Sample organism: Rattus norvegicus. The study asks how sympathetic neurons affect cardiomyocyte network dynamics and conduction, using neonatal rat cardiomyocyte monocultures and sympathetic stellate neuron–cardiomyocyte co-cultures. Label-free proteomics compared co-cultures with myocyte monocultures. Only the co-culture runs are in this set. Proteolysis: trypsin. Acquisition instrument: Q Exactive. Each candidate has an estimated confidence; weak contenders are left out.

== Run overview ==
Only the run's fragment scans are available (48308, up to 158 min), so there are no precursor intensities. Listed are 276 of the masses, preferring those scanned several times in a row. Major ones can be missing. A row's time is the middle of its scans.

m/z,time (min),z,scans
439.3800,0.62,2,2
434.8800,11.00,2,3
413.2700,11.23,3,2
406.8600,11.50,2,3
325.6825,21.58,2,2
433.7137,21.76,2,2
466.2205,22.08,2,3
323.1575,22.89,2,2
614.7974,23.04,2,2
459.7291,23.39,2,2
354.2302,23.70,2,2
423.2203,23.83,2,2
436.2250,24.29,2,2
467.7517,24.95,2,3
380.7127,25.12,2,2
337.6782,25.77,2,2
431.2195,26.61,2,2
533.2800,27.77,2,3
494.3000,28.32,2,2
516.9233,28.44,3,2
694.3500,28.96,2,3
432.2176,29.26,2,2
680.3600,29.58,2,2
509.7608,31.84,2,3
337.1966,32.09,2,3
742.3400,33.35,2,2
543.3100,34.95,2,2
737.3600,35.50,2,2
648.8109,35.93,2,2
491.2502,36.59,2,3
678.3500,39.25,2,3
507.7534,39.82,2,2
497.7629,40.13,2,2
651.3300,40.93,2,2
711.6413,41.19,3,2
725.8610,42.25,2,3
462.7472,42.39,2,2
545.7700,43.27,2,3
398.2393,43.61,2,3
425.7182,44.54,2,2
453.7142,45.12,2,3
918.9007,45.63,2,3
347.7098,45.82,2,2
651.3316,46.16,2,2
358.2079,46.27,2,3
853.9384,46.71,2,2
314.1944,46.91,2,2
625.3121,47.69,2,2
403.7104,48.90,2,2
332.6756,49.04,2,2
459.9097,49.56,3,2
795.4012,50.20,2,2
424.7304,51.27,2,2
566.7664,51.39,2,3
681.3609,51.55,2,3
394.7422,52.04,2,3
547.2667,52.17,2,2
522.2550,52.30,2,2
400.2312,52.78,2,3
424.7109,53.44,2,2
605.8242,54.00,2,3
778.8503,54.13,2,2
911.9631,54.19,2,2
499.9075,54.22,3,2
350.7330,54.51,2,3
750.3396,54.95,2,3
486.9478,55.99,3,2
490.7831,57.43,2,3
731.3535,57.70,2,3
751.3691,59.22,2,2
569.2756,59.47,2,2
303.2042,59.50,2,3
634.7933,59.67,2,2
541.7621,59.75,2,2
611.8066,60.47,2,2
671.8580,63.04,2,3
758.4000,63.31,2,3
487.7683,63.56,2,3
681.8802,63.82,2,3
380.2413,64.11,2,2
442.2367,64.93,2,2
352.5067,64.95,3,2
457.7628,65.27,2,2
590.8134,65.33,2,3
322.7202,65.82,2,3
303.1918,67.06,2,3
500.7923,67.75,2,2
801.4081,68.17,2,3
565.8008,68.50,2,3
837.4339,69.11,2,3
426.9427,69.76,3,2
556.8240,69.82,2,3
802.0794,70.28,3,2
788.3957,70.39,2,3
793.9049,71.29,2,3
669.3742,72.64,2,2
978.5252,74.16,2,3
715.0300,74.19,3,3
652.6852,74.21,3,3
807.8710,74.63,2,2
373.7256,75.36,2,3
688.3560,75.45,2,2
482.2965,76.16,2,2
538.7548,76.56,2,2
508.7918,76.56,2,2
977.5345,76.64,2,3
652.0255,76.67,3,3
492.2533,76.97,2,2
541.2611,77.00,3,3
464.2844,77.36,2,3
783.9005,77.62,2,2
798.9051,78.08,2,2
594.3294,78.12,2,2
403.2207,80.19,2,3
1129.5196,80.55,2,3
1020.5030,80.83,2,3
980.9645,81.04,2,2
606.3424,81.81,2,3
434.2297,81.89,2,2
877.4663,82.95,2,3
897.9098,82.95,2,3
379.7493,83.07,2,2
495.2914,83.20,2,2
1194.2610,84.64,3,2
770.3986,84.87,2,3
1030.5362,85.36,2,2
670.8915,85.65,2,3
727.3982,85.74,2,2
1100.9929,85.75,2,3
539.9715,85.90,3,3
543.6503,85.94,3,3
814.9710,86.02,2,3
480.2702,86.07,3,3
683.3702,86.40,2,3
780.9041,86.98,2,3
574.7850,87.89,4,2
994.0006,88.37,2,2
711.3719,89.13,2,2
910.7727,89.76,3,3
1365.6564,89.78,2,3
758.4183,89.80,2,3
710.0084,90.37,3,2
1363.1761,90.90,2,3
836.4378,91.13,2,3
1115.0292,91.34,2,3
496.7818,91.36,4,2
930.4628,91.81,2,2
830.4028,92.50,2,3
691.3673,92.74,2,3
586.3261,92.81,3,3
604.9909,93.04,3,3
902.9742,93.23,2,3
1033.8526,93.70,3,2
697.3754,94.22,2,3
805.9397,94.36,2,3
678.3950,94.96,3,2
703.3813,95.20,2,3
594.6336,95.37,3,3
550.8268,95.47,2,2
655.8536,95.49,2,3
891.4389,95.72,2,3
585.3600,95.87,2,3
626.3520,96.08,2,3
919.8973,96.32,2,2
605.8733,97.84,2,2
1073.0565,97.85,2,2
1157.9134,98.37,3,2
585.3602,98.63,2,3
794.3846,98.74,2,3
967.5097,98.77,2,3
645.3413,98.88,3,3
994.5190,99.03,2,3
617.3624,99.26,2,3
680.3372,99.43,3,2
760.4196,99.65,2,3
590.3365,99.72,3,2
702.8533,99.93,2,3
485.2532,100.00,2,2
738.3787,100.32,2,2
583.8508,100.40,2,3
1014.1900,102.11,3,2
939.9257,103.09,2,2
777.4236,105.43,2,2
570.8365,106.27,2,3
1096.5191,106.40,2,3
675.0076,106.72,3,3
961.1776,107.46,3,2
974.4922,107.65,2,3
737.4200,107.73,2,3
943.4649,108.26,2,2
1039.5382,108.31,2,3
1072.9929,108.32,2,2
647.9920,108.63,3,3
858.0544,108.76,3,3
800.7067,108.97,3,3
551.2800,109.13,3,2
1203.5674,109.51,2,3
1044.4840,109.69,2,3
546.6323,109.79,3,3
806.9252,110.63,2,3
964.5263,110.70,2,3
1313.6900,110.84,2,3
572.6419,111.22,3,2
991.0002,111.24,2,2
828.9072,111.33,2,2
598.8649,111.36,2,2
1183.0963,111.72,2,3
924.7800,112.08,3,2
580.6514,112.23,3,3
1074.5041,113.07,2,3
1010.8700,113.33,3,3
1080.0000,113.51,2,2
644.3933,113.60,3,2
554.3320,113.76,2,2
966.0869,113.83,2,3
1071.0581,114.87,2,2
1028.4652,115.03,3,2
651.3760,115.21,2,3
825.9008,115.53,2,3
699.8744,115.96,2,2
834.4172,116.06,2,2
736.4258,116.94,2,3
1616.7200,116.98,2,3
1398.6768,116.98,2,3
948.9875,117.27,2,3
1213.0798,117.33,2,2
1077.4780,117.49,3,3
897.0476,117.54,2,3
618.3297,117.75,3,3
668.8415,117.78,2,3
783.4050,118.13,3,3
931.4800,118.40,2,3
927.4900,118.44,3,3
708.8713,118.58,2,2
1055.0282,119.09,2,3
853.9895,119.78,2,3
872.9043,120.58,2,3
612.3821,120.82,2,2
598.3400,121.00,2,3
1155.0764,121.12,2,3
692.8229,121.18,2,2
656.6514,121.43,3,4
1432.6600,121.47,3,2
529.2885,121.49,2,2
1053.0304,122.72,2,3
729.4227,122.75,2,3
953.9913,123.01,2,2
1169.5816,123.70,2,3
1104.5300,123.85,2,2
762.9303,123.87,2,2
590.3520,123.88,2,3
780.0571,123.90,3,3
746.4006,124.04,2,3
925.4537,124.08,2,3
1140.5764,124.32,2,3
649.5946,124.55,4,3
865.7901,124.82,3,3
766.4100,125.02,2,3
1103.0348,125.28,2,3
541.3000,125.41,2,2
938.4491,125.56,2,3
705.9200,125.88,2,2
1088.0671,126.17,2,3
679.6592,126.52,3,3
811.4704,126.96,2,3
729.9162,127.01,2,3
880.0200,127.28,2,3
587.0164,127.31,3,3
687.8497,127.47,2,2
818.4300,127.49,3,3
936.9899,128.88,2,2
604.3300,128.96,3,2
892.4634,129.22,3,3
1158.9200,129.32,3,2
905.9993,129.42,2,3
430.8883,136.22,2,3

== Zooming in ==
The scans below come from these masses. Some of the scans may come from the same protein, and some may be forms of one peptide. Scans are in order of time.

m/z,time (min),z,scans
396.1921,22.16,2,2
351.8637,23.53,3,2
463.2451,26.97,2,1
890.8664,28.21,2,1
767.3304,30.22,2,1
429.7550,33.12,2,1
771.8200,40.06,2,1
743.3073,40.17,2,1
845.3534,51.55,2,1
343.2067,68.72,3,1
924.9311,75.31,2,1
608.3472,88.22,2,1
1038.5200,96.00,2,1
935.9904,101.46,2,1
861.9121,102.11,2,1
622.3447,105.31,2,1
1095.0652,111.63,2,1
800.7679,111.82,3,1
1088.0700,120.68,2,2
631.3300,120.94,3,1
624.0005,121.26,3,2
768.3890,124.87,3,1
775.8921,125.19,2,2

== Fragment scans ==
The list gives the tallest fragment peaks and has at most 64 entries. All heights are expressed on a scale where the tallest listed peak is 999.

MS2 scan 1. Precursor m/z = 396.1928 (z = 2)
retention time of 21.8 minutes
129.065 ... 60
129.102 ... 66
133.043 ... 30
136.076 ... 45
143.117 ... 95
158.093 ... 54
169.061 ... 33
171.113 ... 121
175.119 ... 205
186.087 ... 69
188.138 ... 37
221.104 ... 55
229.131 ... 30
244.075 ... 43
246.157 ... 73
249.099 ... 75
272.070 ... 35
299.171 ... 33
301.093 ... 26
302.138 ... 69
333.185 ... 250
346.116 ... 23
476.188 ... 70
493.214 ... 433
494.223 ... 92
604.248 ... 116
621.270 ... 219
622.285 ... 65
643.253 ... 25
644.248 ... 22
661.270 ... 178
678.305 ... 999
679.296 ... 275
Best match: LGQC(+57.02)SAR
Match probability: 99%
Close rivals: none found
Protein: a variant or close relative of Transmembrane glycoprotein NMB (Gpnmb, Q6P7C7)
Assignments: 133.043 imm(C(cam)); 143.117 a2; 158.093 y1-NH3; 171.113 b2; 175.119 y1; 186.087 int(GQ); 229.131 y2-NH3; 246.157 y2; 299.171 b3; 302.138 y5-H2O 2+; 333.185 y3; 346.116 int(GQC(+57.02)); 476.188 y4-NH3; 493.214 y4; 604.248 y5-NH3; 621.270 y5; 661.270 y6-NH3; 678.305 y6

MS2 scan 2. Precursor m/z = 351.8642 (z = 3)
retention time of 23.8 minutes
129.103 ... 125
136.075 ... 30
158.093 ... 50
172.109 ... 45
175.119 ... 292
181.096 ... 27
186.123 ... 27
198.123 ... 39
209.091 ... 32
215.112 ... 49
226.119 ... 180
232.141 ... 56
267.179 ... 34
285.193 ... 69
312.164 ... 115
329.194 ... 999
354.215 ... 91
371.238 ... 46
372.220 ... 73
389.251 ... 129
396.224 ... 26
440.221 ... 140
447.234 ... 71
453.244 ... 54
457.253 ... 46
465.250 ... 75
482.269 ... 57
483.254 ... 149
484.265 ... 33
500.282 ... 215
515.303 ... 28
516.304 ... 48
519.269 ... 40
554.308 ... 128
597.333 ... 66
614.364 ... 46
Best match: KGVSQPQPGR
Match probability: 99%
Close rivals: none found
Protein: Transgelin-2 (Tagln2, Q5XFX0)
Assignments: 158.093 y1-NH3; 175.119 y1; 186.123 b2; 198.123 int(QP-CO); 215.112 y2-NH3; 226.119 int(QP); 232.141 y2; 267.179 b3-H2O; 285.193 b3; 312.164 y3-NH3; 329.194 y3; 354.215 b4-H2O; 372.220 b4; 440.221 y4-NH3; 457.253 y4; 482.269 b5-H2O; 483.254 b5-NH3; 500.282 b5; 554.308 y5; 597.333 b6

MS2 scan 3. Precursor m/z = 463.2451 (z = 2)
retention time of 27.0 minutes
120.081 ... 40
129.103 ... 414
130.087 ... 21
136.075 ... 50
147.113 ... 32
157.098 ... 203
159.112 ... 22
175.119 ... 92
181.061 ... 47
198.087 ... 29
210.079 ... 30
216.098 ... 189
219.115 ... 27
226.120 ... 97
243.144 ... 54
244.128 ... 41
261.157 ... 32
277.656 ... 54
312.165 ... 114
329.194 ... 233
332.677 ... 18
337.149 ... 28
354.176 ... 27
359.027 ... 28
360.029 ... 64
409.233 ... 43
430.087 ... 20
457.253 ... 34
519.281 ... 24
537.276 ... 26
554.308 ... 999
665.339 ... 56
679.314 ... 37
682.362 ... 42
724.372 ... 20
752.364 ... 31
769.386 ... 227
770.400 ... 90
Relative to scan 2, the neutral mass is about 128.10 Da lighter. Recurring here: scan 2's y1, y3, y4 and y5. Shifted by that mass: that scan's b3 to 157.098 (b2 here), b4 to 244.128 (b3 here).
Best match: GVSQPQPGR
Match probability: 99%
Close rivals: none found
Protein: Transgelin-2 (Tagln2, Q5XFX0)
Assignments: 129.103 a2; 157.098 b2; 175.119 y1; 198.087 int(SQ-H2O); 216.098 int(SQ); 226.120 b3-H2O; 244.128 b3; 277.656 y5 2+; 312.165 y3-NH3; 329.194 y3; 354.176 b4-H2O; 457.253 y4; 537.276 y5-NH3; 554.308 y5; 665.339 y6-NH3; 682.362 y6; 752.364 y7-NH3; 769.386 y7

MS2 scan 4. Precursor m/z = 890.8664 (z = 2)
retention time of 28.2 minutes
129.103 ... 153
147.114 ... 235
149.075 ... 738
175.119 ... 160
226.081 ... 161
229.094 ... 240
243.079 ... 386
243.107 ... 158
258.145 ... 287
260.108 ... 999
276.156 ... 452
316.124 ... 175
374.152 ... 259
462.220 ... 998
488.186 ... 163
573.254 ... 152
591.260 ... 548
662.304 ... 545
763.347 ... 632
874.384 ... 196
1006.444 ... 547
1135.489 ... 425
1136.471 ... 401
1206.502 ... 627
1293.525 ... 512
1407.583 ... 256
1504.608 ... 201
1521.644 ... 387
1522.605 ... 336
Best match: MQNNSAENETAEGEEK
Match probability: 99%
Close rivals: none found
Protein: Non-muscle caldesmon (Cald1, Q62736)
Assignments: 129.103 y1-H2O; 147.114 y1; 229.094 int(NN); 243.079 b2-NH3; 243.107 int(QN); 258.145 y2-H2O; 260.108 b2; 276.156 y2; 316.124 int(NNS); 374.152 b3; 462.220 y4; 488.186 b4; 573.254 y5-H2O; 591.260 y5; 662.304 y6; 763.347 y7; 874.384 y8-H2O; 1006.444 y9; 1135.489 y10; 1206.502 y11; 1293.525 y12; 1407.583 y13; 1504.608 y14-NH3; 1521.644 y14

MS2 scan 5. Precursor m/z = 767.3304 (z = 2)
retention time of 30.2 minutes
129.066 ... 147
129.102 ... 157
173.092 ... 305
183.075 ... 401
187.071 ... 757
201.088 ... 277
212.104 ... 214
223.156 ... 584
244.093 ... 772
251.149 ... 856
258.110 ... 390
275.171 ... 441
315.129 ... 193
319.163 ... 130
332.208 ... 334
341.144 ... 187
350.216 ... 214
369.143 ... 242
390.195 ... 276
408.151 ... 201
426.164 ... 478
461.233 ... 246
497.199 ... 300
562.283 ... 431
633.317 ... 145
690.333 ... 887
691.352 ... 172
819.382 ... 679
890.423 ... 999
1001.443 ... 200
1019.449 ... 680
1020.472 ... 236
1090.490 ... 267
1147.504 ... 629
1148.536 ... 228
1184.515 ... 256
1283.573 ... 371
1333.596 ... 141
Best match: EAGEGAEAEGATADGAK
Match probability: 90%
Close rivals: none found
Protein: Myristoylated alanine-rich C-kinase substrate (Marcks, P30009)
Assignments: 129.066 int(AG); 129.102 y1-H2O; 173.092 a2; 183.075 b2-H2O; 187.071 int(GE); 201.088 b2; 244.093 int(GEG); 258.110 b3; 275.171 y3; 315.129 int(AGEG); 369.143 b4-H2O; 390.195 y4; 426.164 b5-H2O; 461.233 y5; 497.199 b6-H2O; 562.283 y6; 633.317 y7; 690.333 y8; 819.382 y9; 890.423 y10; 1001.443 y11-H2O; 1019.449 y11; 1090.490 y12; 1147.504 y13; 1333.596 y15

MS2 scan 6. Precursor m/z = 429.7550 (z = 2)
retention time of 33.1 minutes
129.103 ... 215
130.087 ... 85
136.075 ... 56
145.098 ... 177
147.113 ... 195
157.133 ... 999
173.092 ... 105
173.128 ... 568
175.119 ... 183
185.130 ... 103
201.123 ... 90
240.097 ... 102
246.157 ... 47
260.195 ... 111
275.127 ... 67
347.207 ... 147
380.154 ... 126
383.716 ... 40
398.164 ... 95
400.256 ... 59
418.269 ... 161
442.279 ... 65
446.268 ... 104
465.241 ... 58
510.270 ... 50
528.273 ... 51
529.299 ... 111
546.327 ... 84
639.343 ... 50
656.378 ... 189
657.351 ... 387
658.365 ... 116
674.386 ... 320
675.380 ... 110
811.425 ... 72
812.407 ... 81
Best match: AIQQGTIK
Match probability: 99%
Close rivals: none found
Protein: Retinoid-inducible serine carboxypeptidase (Scpep1, Q920A6)
Assignments: 129.103 y1-H2O; 130.087 y1-NH3; 147.113 y1; 157.133 a2; 185.130 b2; 201.123 y4-NH3 2+; 260.195 y2; 400.256 y4-H2O; 418.269 y4; 529.299 y5-NH3; 546.327 y5; 656.378 y6-H2O; 674.386 y6

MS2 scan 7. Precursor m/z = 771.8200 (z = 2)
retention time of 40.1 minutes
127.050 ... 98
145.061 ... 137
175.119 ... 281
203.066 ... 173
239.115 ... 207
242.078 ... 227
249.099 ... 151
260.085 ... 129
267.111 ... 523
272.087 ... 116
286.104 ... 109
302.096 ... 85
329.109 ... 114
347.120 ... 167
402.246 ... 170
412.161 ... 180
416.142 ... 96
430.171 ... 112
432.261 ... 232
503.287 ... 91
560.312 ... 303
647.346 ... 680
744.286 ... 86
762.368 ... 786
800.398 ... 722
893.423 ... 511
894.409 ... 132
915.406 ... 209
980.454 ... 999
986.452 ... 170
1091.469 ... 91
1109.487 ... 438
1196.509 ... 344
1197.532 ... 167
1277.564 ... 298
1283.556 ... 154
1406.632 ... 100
Best match: GSDSSESMDSGAGSIR
Match probability: 99%
Close rivals: none found
Protein: ATPase inhibitor, mitochondrial (Atp5if1, Q03344)
Assignments: 127.050 b2-H2O; 145.061 b2; 175.119 y1; 203.066 int(SD); 242.078 b3-H2O; 260.085 b3; 329.109 b4-H2O; 347.120 b4; 416.142 b5-H2O; 432.261 y4; 503.287 y5; 560.312 y6; 647.346 y7; 762.368 y8; 893.423 y9; 980.454 y10; 1091.469 y11-H2O; 1109.487 y11; 1196.509 y12; 1283.556 y13

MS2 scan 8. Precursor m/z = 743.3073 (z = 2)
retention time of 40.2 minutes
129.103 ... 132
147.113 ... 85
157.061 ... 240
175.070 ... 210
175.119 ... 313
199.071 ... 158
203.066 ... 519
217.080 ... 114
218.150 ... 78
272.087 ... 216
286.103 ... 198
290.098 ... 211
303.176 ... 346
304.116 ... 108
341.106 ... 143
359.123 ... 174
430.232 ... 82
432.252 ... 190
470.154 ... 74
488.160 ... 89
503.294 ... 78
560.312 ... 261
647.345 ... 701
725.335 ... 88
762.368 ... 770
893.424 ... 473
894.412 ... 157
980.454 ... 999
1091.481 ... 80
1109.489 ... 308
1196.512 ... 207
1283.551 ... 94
Relative to scan 7, the neutral mass is about 57.03 Da lighter. The peaks in common include that scan's y6, y7, y8, y9, y10, y11, y12 and y13. Shifted by that mass: that scan's b3 to 203.066 (b2 here), b4 to 290.098 (b3 here).
Best match: SDSSESMDSGAGSIR
Match probability: 99%
Close rivals: none found
Protein: ATPase inhibitor, mitochondrial (Atp5if1, Q03344)
Assignments: 175.070 a2; 175.119 y1; 199.071 int(SE-H2O); 203.066 b2; 217.080 int(SE); 272.087 b3-H2O; 286.103 int(SSE-H2O); 290.098 b3; 304.116 int(SSE); 359.123 b4-H2O; 432.252 y4; 488.160 b5-H2O; 503.294 y5; 560.312 y6; 647.345 y7; 762.368 y8; 893.424 y9; 980.454 y10; 1091.481 y11-H2O; 1109.489 y11; 1196.512 y12; 1283.551 y13

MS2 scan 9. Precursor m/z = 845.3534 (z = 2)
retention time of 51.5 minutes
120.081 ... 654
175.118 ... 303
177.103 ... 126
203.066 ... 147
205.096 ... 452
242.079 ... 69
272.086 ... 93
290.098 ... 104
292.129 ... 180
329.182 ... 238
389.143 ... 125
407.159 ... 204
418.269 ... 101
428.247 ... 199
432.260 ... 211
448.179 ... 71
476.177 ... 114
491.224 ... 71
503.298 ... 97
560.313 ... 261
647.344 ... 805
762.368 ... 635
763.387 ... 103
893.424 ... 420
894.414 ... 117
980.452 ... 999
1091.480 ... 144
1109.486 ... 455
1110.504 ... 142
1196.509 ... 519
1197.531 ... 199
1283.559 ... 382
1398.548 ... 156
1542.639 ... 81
Against scan 7, the neutral mass is about 147.07 Da heavier. Shared peaks include that scan's y6, y7, y8, y9, y10, y11, y12 and y13. Shifted by that mass: that scan's b2 to 292.129 (b3 here), b3 to 407.159 (b4 here).
Best match: FGSDSSESMDSGAGSIR
Match probability: 99%
Close rivals: none found
Protein: ATPase inhibitor, mitochondrial (Atp5if1, Q03344)
Assignments: 120.081 imm(F); 175.118 y1; 177.103 a2; 203.066 int(SD); 205.096 b2; 272.086 int(SDS-H2O); 290.098 int(SDS); 292.129 b3; 329.182 int(AGSI); 389.143 b4-H2O; 407.159 b4; 432.260 y4; 476.177 b5-H2O; 503.298 y5; 560.313 y6; 647.344 y7; 762.368 y8; 893.424 y9; 980.452 y10; 1091.480 y11-H2O; 1109.486 y11; 1196.509 y12; 1283.559 y13; 1542.639 y16

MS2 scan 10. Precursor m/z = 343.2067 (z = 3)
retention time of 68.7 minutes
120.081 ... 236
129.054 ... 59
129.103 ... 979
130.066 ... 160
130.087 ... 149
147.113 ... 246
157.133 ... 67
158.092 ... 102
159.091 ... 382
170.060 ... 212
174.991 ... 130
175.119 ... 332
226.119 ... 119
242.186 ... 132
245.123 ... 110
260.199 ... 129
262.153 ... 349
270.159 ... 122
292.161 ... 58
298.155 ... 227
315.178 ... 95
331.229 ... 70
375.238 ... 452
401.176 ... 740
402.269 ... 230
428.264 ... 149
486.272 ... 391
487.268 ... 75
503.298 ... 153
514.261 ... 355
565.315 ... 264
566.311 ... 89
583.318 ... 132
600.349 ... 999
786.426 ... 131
Best match: LKWPQLSR
Match probability: 99%
Close rivals: none found
Protein: Retinoid-inducible serine carboxypeptidase (Scpep1, Q920A6)
Assignments: 158.092 y1-NH3; 159.091 imm(W); 175.119 y1; 226.119 int(PQ); 242.186 b2; 245.123 y2-NH3; 262.153 y2; 292.161 y5-NH3 2+; 375.238 y3; 428.264 b3; 486.272 y4-NH3; 503.298 y4; 583.318 y5-NH3; 600.349 y5; 786.426 y6

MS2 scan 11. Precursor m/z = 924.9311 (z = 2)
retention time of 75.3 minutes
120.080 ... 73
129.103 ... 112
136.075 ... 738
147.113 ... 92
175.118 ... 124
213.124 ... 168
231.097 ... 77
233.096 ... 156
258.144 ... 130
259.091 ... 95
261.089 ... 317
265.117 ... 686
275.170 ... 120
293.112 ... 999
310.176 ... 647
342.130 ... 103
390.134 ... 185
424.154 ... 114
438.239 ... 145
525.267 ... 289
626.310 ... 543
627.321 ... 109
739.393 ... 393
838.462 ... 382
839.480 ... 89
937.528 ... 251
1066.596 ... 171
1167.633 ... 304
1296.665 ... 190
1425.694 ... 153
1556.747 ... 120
Best match: YEMEETEVVITSYQK
Match probability: 99%
Close rivals: none found
Protein: Non-muscle caldesmon (Cald1, Q62736)
Assignments: 129.103 y1-H2O; 136.075 imm(Y); 147.113 y1; 231.097 int(ET); 233.096 int(EM-CO); 258.144 y2-NH3; 259.091 int(EE); 261.089 int(EM); 265.117 a2; 275.170 y2; 293.112 b2; 390.134 int(EME); 424.154 b3; 438.239 y3; 525.267 y4; 626.310 y5; 739.393 y6; 838.462 y7; 937.528 y8; 1066.596 y9; 1167.633 y10; 1296.665 y11; 1425.694 y12; 1556.747 y13

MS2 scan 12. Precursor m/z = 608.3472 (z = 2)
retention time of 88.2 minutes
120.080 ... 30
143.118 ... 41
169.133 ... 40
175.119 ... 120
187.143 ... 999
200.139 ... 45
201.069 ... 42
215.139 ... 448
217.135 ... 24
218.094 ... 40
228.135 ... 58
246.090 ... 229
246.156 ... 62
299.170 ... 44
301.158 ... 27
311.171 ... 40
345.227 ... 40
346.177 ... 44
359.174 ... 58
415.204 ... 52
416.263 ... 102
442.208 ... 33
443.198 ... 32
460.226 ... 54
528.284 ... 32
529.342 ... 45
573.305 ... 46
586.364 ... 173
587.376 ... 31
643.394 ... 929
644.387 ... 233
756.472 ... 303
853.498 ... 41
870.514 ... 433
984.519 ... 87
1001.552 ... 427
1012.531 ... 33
Best match: TLMNLGGLAVAR
Match probability: 99%
Close rivals: none found
Protein: Transgelin-2 (Tagln2, Q5XFX0)
Assignments: 175.119 y1; 187.143 a2; 200.139 int(NL-CO); 215.139 b2; 218.094 int(MN-CO); 228.135 int(NL); 246.090 int(MN); 246.156 y2; 299.170 int(GGLA); 345.227 y3; 346.177 b3; 359.174 int(LMN); 416.263 y4; 442.208 b4-H2O; 443.198 b4-NH3; 460.226 b4; 529.342 y5; 573.305 b5; 586.364 y6; 643.394 y7; 756.472 y8; 853.498 y9-NH3; 870.514 y9; 984.519 y10-NH3; 1001.552 y10

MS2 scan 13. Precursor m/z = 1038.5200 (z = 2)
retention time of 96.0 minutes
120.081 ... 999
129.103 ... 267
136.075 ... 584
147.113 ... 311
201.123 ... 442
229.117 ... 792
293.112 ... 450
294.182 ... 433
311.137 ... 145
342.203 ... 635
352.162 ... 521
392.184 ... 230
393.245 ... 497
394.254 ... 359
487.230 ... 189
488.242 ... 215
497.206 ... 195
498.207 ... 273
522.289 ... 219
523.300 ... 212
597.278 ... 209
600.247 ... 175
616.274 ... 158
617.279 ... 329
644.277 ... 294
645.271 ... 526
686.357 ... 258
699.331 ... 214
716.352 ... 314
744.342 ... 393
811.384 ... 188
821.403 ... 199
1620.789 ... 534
Best match: unassigned

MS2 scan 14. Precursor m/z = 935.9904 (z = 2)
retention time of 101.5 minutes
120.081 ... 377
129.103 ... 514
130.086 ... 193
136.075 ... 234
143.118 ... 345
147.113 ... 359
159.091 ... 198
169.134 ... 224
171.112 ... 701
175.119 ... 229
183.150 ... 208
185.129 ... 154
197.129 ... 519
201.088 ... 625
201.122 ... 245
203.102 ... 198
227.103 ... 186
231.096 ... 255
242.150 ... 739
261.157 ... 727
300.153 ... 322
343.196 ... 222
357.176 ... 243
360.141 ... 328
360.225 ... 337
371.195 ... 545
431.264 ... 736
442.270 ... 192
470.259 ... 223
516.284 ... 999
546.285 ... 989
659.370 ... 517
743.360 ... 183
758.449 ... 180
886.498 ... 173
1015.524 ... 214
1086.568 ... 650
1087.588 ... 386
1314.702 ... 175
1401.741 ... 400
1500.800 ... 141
Best match: GLAEVSDIAEQVLN(+0.98)AVNK
Match probability: 99%
Close rivals: none found
Protein: Retinoid-inducible serine carboxypeptidase (Scpep1, Q920A6)
Assignments: 129.103 y1-H2O; 130.086 y1-NH3; 143.118 a2; 147.113 y1; 171.112 b2; 185.129 int(LA); 201.088 int(AE); 242.150 b3; 261.157 y2; 343.196 y3-NH3; 357.176 int(EQV); 360.225 y3; 371.195 b4; 431.264 y4; 442.270 a5; 470.259 b5; 546.285 y5; 659.370 y6; 758.449 y7; 886.498 y8; 1015.524 y9; 1086.568 y10; 1314.702 y12; 1401.741 y13; 1500.800 y14

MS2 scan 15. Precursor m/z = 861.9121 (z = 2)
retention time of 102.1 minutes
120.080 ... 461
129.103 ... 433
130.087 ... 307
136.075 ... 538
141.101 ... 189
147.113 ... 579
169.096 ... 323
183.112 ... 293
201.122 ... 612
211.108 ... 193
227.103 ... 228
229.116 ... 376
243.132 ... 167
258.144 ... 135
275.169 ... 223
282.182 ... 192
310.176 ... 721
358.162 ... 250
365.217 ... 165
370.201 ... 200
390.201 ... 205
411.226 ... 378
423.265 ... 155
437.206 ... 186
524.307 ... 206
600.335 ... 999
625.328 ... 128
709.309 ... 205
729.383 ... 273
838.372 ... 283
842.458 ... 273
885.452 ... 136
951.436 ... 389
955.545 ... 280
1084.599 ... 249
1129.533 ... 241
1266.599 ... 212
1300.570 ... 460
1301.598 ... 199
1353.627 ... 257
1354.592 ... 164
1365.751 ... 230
Best match: no reliable match

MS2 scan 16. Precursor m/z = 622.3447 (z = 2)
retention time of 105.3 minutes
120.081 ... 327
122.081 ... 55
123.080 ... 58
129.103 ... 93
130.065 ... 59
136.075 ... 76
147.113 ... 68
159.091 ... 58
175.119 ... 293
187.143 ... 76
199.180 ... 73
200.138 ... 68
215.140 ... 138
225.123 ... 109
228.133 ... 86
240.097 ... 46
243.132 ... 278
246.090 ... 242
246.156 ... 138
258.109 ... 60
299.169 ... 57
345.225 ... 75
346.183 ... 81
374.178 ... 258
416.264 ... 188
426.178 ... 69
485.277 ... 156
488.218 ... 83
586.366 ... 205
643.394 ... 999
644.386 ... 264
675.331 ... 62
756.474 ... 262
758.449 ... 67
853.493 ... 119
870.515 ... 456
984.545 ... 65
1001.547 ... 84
Compared with scan 12, this peptide measures about 27.99 Da heavier. Shared peaks include that scan's y2, y3, y4, y6, y7, y8, y9 and y10. Moved by the same mass: that scan's b2 to 243.132, b3 to 374.178, b4 to 488.218.
Best match: (+27.99)-TLMNLGGLAVAR
Match probability: 90%
Close rivals: none found
Protein: Transgelin-2 (Tagln2, Q5XFX0)
Assignments: 175.119 y1; 200.138 int(NL-CO); 215.140 a2; 225.123 b2-H2O; 228.133 int(NL); 243.132 b2; 246.090 int(MN); 246.156 y2; 299.169 int(GGLA); 345.225 y3; 346.183 a3; 374.178 b3; 416.264 y4; 488.218 b4; 586.366 y6; 643.394 y7; 756.474 y8; 853.493 y9-NH3; 870.515 y9; 984.545 y10-NH3; 1001.547 y10

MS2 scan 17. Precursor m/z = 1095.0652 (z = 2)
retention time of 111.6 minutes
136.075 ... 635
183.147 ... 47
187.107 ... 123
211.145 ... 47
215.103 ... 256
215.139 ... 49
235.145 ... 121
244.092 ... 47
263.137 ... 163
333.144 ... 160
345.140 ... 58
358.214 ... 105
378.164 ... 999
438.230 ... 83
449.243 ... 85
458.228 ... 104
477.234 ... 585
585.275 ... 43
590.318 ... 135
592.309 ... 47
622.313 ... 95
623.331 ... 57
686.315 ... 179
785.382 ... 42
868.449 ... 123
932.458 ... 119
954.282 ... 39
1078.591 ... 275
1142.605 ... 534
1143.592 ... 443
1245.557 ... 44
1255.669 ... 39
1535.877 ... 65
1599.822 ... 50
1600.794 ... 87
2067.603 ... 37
Best match: DVYVITDQIPIFVTM(+15.99)YQK
Match probability: 99%
Close rivals: none found
Protein: Transmembrane glycoprotein NMB (Gpnmb, Q6P7C7)
Assignments: 136.075 imm(Y); 183.147 int(IP-CO); 187.107 a2; 211.145 int(IP); 215.103 b2; 215.139 int(IT); 235.145 int(VY-CO); 244.092 int(DQ); 263.137 int(VY); 345.140 int(TDQ); 358.214 int(PIF); 378.164 b3; 438.230 y3; 449.243 a4; 477.234 b4; 585.275 y4; 590.318 b5; 686.315 y5; 785.382 y6; 932.458 y7; 1078.591 y9-CH4SO; 1142.605 y9; 1255.669 y10; 1599.822 y13

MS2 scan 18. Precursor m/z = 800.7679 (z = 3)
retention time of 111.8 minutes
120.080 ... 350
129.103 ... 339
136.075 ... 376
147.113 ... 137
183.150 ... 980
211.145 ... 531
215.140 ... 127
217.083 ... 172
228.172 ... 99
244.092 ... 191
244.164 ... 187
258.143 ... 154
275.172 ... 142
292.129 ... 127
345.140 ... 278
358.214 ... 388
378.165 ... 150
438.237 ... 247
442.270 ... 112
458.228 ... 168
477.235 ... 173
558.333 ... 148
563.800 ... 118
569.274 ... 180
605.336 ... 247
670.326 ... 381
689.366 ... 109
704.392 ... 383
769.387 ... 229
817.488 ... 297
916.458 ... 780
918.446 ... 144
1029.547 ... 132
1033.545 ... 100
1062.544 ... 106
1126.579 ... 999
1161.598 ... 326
Best match: VKDVYVITDQIPIFVTMYQK
Match probability: 99%
Close rivals: none found
Protein: Transmembrane glycoprotein NMB (Gpnmb, Q6P7C7)
Assignments: 120.080 imm(F); 129.103 y1-H2O; 136.075 imm(Y); 147.113 y1; 211.145 b2-NH3; 215.140 int(IT); 217.083 int(TD); 228.172 b2; 244.092 int(DQ); 258.143 y2-NH3; 275.172 y2; 292.129 int(YQ); 345.140 int(TDQ); 358.214 int(PIF); 378.165 int(DVY); 438.237 y3; 442.270 b4; 458.228 int(ITDQ); 477.235 int(DVYV); 558.333 int(PIFVT); 563.800 y9 2+; 569.274 y4; 605.336 b5; 670.326 y5; 689.366 int(PIFVTM); 704.392 b6; 769.387 y6; 817.488 b7; 916.458 y7; 1029.547 y8; 1033.545 b9; 1126.579 y9; 1161.598 b10

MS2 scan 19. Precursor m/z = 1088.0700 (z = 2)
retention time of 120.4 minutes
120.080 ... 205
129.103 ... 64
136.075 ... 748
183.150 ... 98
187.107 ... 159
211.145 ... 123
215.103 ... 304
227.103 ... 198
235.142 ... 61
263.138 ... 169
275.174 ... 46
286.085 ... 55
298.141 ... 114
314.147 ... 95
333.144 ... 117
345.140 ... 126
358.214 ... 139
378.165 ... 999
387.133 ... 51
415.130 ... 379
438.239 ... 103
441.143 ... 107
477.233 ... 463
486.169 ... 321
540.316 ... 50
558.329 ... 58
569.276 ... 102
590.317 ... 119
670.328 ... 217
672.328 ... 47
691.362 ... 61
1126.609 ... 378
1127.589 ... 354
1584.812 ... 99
Best match: DVYVITDQIPIFVTMYQK at M+2
Match probability: 95%
Close rivals: none found
Protein: Transmembrane glycoprotein NMB (Gpnmb, Q6P7C7)
Assignments: 120.080 imm(F); 129.103 y1-H2O; 136.075 imm(Y); 183.150 int(IP-CO); 187.107 a2; 211.145 int(IP); 215.103 b2; 263.138 int(VY); 275.174 y2; 345.140 int(TDQ); 358.214 int(PIF); 378.165 b3; 438.239 y3; 477.233 b4; 558.329 int(PIFVT); 569.276 y4; 590.317 b5; 670.328 y5; 691.362 b6; 1126.609 y9

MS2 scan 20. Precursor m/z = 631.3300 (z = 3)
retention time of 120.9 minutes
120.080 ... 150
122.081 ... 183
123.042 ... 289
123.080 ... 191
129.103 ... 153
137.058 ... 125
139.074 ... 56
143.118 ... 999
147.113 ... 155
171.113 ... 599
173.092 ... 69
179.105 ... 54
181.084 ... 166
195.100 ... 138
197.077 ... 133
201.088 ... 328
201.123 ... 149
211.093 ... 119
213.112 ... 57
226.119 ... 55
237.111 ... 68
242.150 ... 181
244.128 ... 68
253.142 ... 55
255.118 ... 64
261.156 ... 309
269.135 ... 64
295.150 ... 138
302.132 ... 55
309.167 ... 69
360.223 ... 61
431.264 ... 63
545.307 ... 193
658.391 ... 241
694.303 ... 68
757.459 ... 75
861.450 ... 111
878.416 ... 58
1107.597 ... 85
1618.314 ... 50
Compared with scan 14, the neutral mass is about 21.00 Da heavier. Shared peaks include that scan's b2, b3, y1, y2, y3 and y4.
Best match: GLAEVSDIAEQVLNAVNK with a sodium ion in place of a proton (+21.982 Da) (unlocalised)
Match probability: 90%
Close rivals: none found
Protein: Retinoid-inducible serine carboxypeptidase (Scpep1, Q920A6)
Assignments: 129.103 y1-H2O; 143.118 a2; 147.113 y1; 171.113 b2; 173.092 int(AE-CO); 201.088 int(AE); 242.150 b3; 244.128 y2-NH3; 261.156 y2; 360.223 y3; 431.264 y4; 545.307 y5; 658.391 y6; 694.303 b7; 757.459 y7; 861.450 y16 2+; 878.416 b9

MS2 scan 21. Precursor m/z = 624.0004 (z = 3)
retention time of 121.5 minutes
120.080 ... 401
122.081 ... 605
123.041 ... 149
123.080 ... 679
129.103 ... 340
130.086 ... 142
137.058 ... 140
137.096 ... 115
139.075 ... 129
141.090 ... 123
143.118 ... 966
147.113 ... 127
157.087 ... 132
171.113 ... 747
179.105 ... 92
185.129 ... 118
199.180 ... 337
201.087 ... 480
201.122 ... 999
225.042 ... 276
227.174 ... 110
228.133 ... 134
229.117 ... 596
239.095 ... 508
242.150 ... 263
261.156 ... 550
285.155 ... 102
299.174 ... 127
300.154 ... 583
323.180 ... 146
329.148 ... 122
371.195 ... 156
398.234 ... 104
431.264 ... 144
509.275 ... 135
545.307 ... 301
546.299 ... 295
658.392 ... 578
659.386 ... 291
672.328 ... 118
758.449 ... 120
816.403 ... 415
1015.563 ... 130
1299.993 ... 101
Relative to scan 14, this peptide measures about 0.99 Da lighter. The peaks in common include scan 14's b2, b3, b4, y1, y2 and y4. Shifted by that mass: that scan's y5 to 545.307, y6 to 658.392.
Best match: GLAEVSDIAEQVLNAVNK
Match probability: 99%
Close rivals: none found
Protein: Retinoid-inducible serine carboxypeptidase (Scpep1, Q920A6)
Assignments: 129.103 y1-H2O; 130.086 y1-NH3; 143.118 a2; 147.113 y1; 171.113 b2; 242.150 b3; 261.156 y2; 285.155 int(NAV); 299.174 int(LNA); 300.154 int(AEV); 329.148 int(AEQ); 371.195 b4; 431.264 y4; 545.307 y5; 658.392 y6; 672.328 b7

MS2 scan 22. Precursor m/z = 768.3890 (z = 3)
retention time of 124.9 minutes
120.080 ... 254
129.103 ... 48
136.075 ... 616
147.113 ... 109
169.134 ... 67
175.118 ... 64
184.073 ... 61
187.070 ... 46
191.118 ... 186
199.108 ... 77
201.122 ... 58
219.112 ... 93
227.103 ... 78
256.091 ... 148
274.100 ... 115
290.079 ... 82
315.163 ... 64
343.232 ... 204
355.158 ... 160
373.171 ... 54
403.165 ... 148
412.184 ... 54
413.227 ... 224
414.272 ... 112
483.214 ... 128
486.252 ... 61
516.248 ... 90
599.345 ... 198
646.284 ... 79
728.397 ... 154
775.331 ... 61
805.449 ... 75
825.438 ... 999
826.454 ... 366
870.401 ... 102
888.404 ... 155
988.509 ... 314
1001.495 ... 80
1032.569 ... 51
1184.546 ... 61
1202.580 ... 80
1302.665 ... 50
Best match: DGTVLC(+57.02)ELINSLYPEGQAPVK
Match probability: 99%
Close rivals: none found
Protein: Transgelin-2 (Tagln2, Q5XFX0)
Assignments: 129.103 y1-H2O; 136.075 imm(Y); 147.113 y1; 187.070 int(EG); 199.108 int(PE-CO); 201.122 int(TV); 227.103 int(PE); 256.091 b3-H2O; 274.100 b3; 290.079 int(C(+57.02)E); 315.163 int(INS); 343.232 y3; 355.158 b4-H2O; 373.171 b4; 403.165 int(LC(+57.02)E); 412.184 int(PEGQ); 413.227 y8 2+; 414.272 y4; 486.252 b5; 516.248 int(LC(+57.02)EL); 599.345 y6; 646.284 b6; 728.397 y7; 775.331 b7; 825.438 y8; 870.401 b8-H2O; 888.404 b8; 988.509 y9; 1001.495 b9; 1184.546 b11-H2O; 1202.580 b11; 1302.665 y12

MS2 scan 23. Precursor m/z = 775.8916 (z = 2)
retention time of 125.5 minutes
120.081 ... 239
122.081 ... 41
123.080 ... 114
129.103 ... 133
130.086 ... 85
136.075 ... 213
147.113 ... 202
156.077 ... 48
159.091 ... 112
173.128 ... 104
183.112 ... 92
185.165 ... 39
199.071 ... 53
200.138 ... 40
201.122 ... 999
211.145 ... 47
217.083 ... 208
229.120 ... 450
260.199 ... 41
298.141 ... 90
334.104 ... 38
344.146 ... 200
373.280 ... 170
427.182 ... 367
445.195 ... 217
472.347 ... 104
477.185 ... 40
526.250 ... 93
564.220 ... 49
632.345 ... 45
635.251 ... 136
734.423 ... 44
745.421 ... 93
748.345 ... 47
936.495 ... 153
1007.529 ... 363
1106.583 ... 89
Best match: DLDTVASDMMVLLK
Match probability: 99%
Close rivals: none found
Protein: Retinoid-inducible serine carboxypeptidase (Scpep1, Q920A6)
Assignments: 129.103 y1-H2O; 130.086 y1-NH3; 147.113 y1; 199.071 int(DT-H2O); 201.122 a2; 217.083 int(DT); 229.120 b2; 260.199 y2; 344.146 b3; 373.280 y3; 427.182 b4-H2O; 445.195 b4; 472.347 y4; 477.185 int(DMMV); 526.250 b5-H2O; 734.423 y6; 936.495 y8; 1007.529 y9; 1106.583 y10

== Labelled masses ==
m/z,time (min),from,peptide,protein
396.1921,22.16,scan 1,LGQC(+57.02)SAR,a variant or close relative of Gpnmb
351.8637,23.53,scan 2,KGVSQPQPGR,Tagln2
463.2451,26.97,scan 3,GVSQPQPGR,Tagln2
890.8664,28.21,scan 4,MQNNSAENETAEGEEK,Cald1
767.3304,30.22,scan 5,EAGEGAEAEGATADGAK,Marcks
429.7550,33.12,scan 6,AIQQGTIK,Scpep1
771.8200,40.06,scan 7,GSDSSESMDSGAGSIR,Atp5if1
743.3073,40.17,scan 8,SDSSESMDSGAGSIR,Atp5if1
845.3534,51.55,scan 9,FGSDSSESMDSGAGSIR,Atp5if1
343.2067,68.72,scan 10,LKWPQLSR,Scpep1
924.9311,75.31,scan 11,YEMEETEVVITSYQK,Cald1
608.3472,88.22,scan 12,TLMNLGGLAVAR,Tagln2
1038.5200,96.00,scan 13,unknown,-
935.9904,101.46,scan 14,GLAEVSDIAEQVLN(+0.98)AVNK,Scpep1
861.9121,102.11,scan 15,unknown,-
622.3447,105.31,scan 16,(+27.99)-TLMNLGGLAVAR,Tagln2
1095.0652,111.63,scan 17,DVYVITDQIPIFVTM(+15.99)YQK,Gpnmb
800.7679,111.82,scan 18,VKDVYVITDQIPIFVTMYQK,Gpnmb
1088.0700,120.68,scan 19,DVYVITDQIPIFVTMYQK at M+2,Gpnmb
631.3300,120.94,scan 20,"GLAEVSDIAEQVLNAVNK, carrying a sodium ion in place of a proton (+21.982 Da) at an undetermined site",Scpep1
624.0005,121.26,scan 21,GLAEVSDIAEQVLNAVNK,Scpep1
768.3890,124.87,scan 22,DGTVLC(+57.02)ELINSLYPEGQAPVK,Tagln2
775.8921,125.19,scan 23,DLDTVASDMMVLLK,Scpep1

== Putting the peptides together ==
- Scans 1, 17, 18 and 19: 3 peptides of Transmembrane glycoprotein NMB (Gpnmb, Q6P7C7) or of its close relatives.
- Scans 2, 3, 12, 16 and 22: 4 peptides of Transgelin-2 (Tagln2, Q5XFX0). These scans cover residues 40-49, 58-78 and 128-139 of its 199 residues.
- Scans 4 and 11: 2 peptides of Non-muscle caldesmon (Cald1, Q62736). These scans cover residues 131-146 and 154-168 of its 531 residues.
- Scans 6, 10, 14, 20, 21 and 23: 4 peptides of Retinoid-inducible serine carboxypeptidase (Scpep1, Q920A6). These scans cover residues 134-147, 183-190, 226-243 and 386-393 of its 452 residues.
- Scans 7, 8 and 9: 3 peptides of ATPase inhibitor, mitochondrial (Atp5if1, Q03344). These scans cover residues 25-41 of its 107 residues.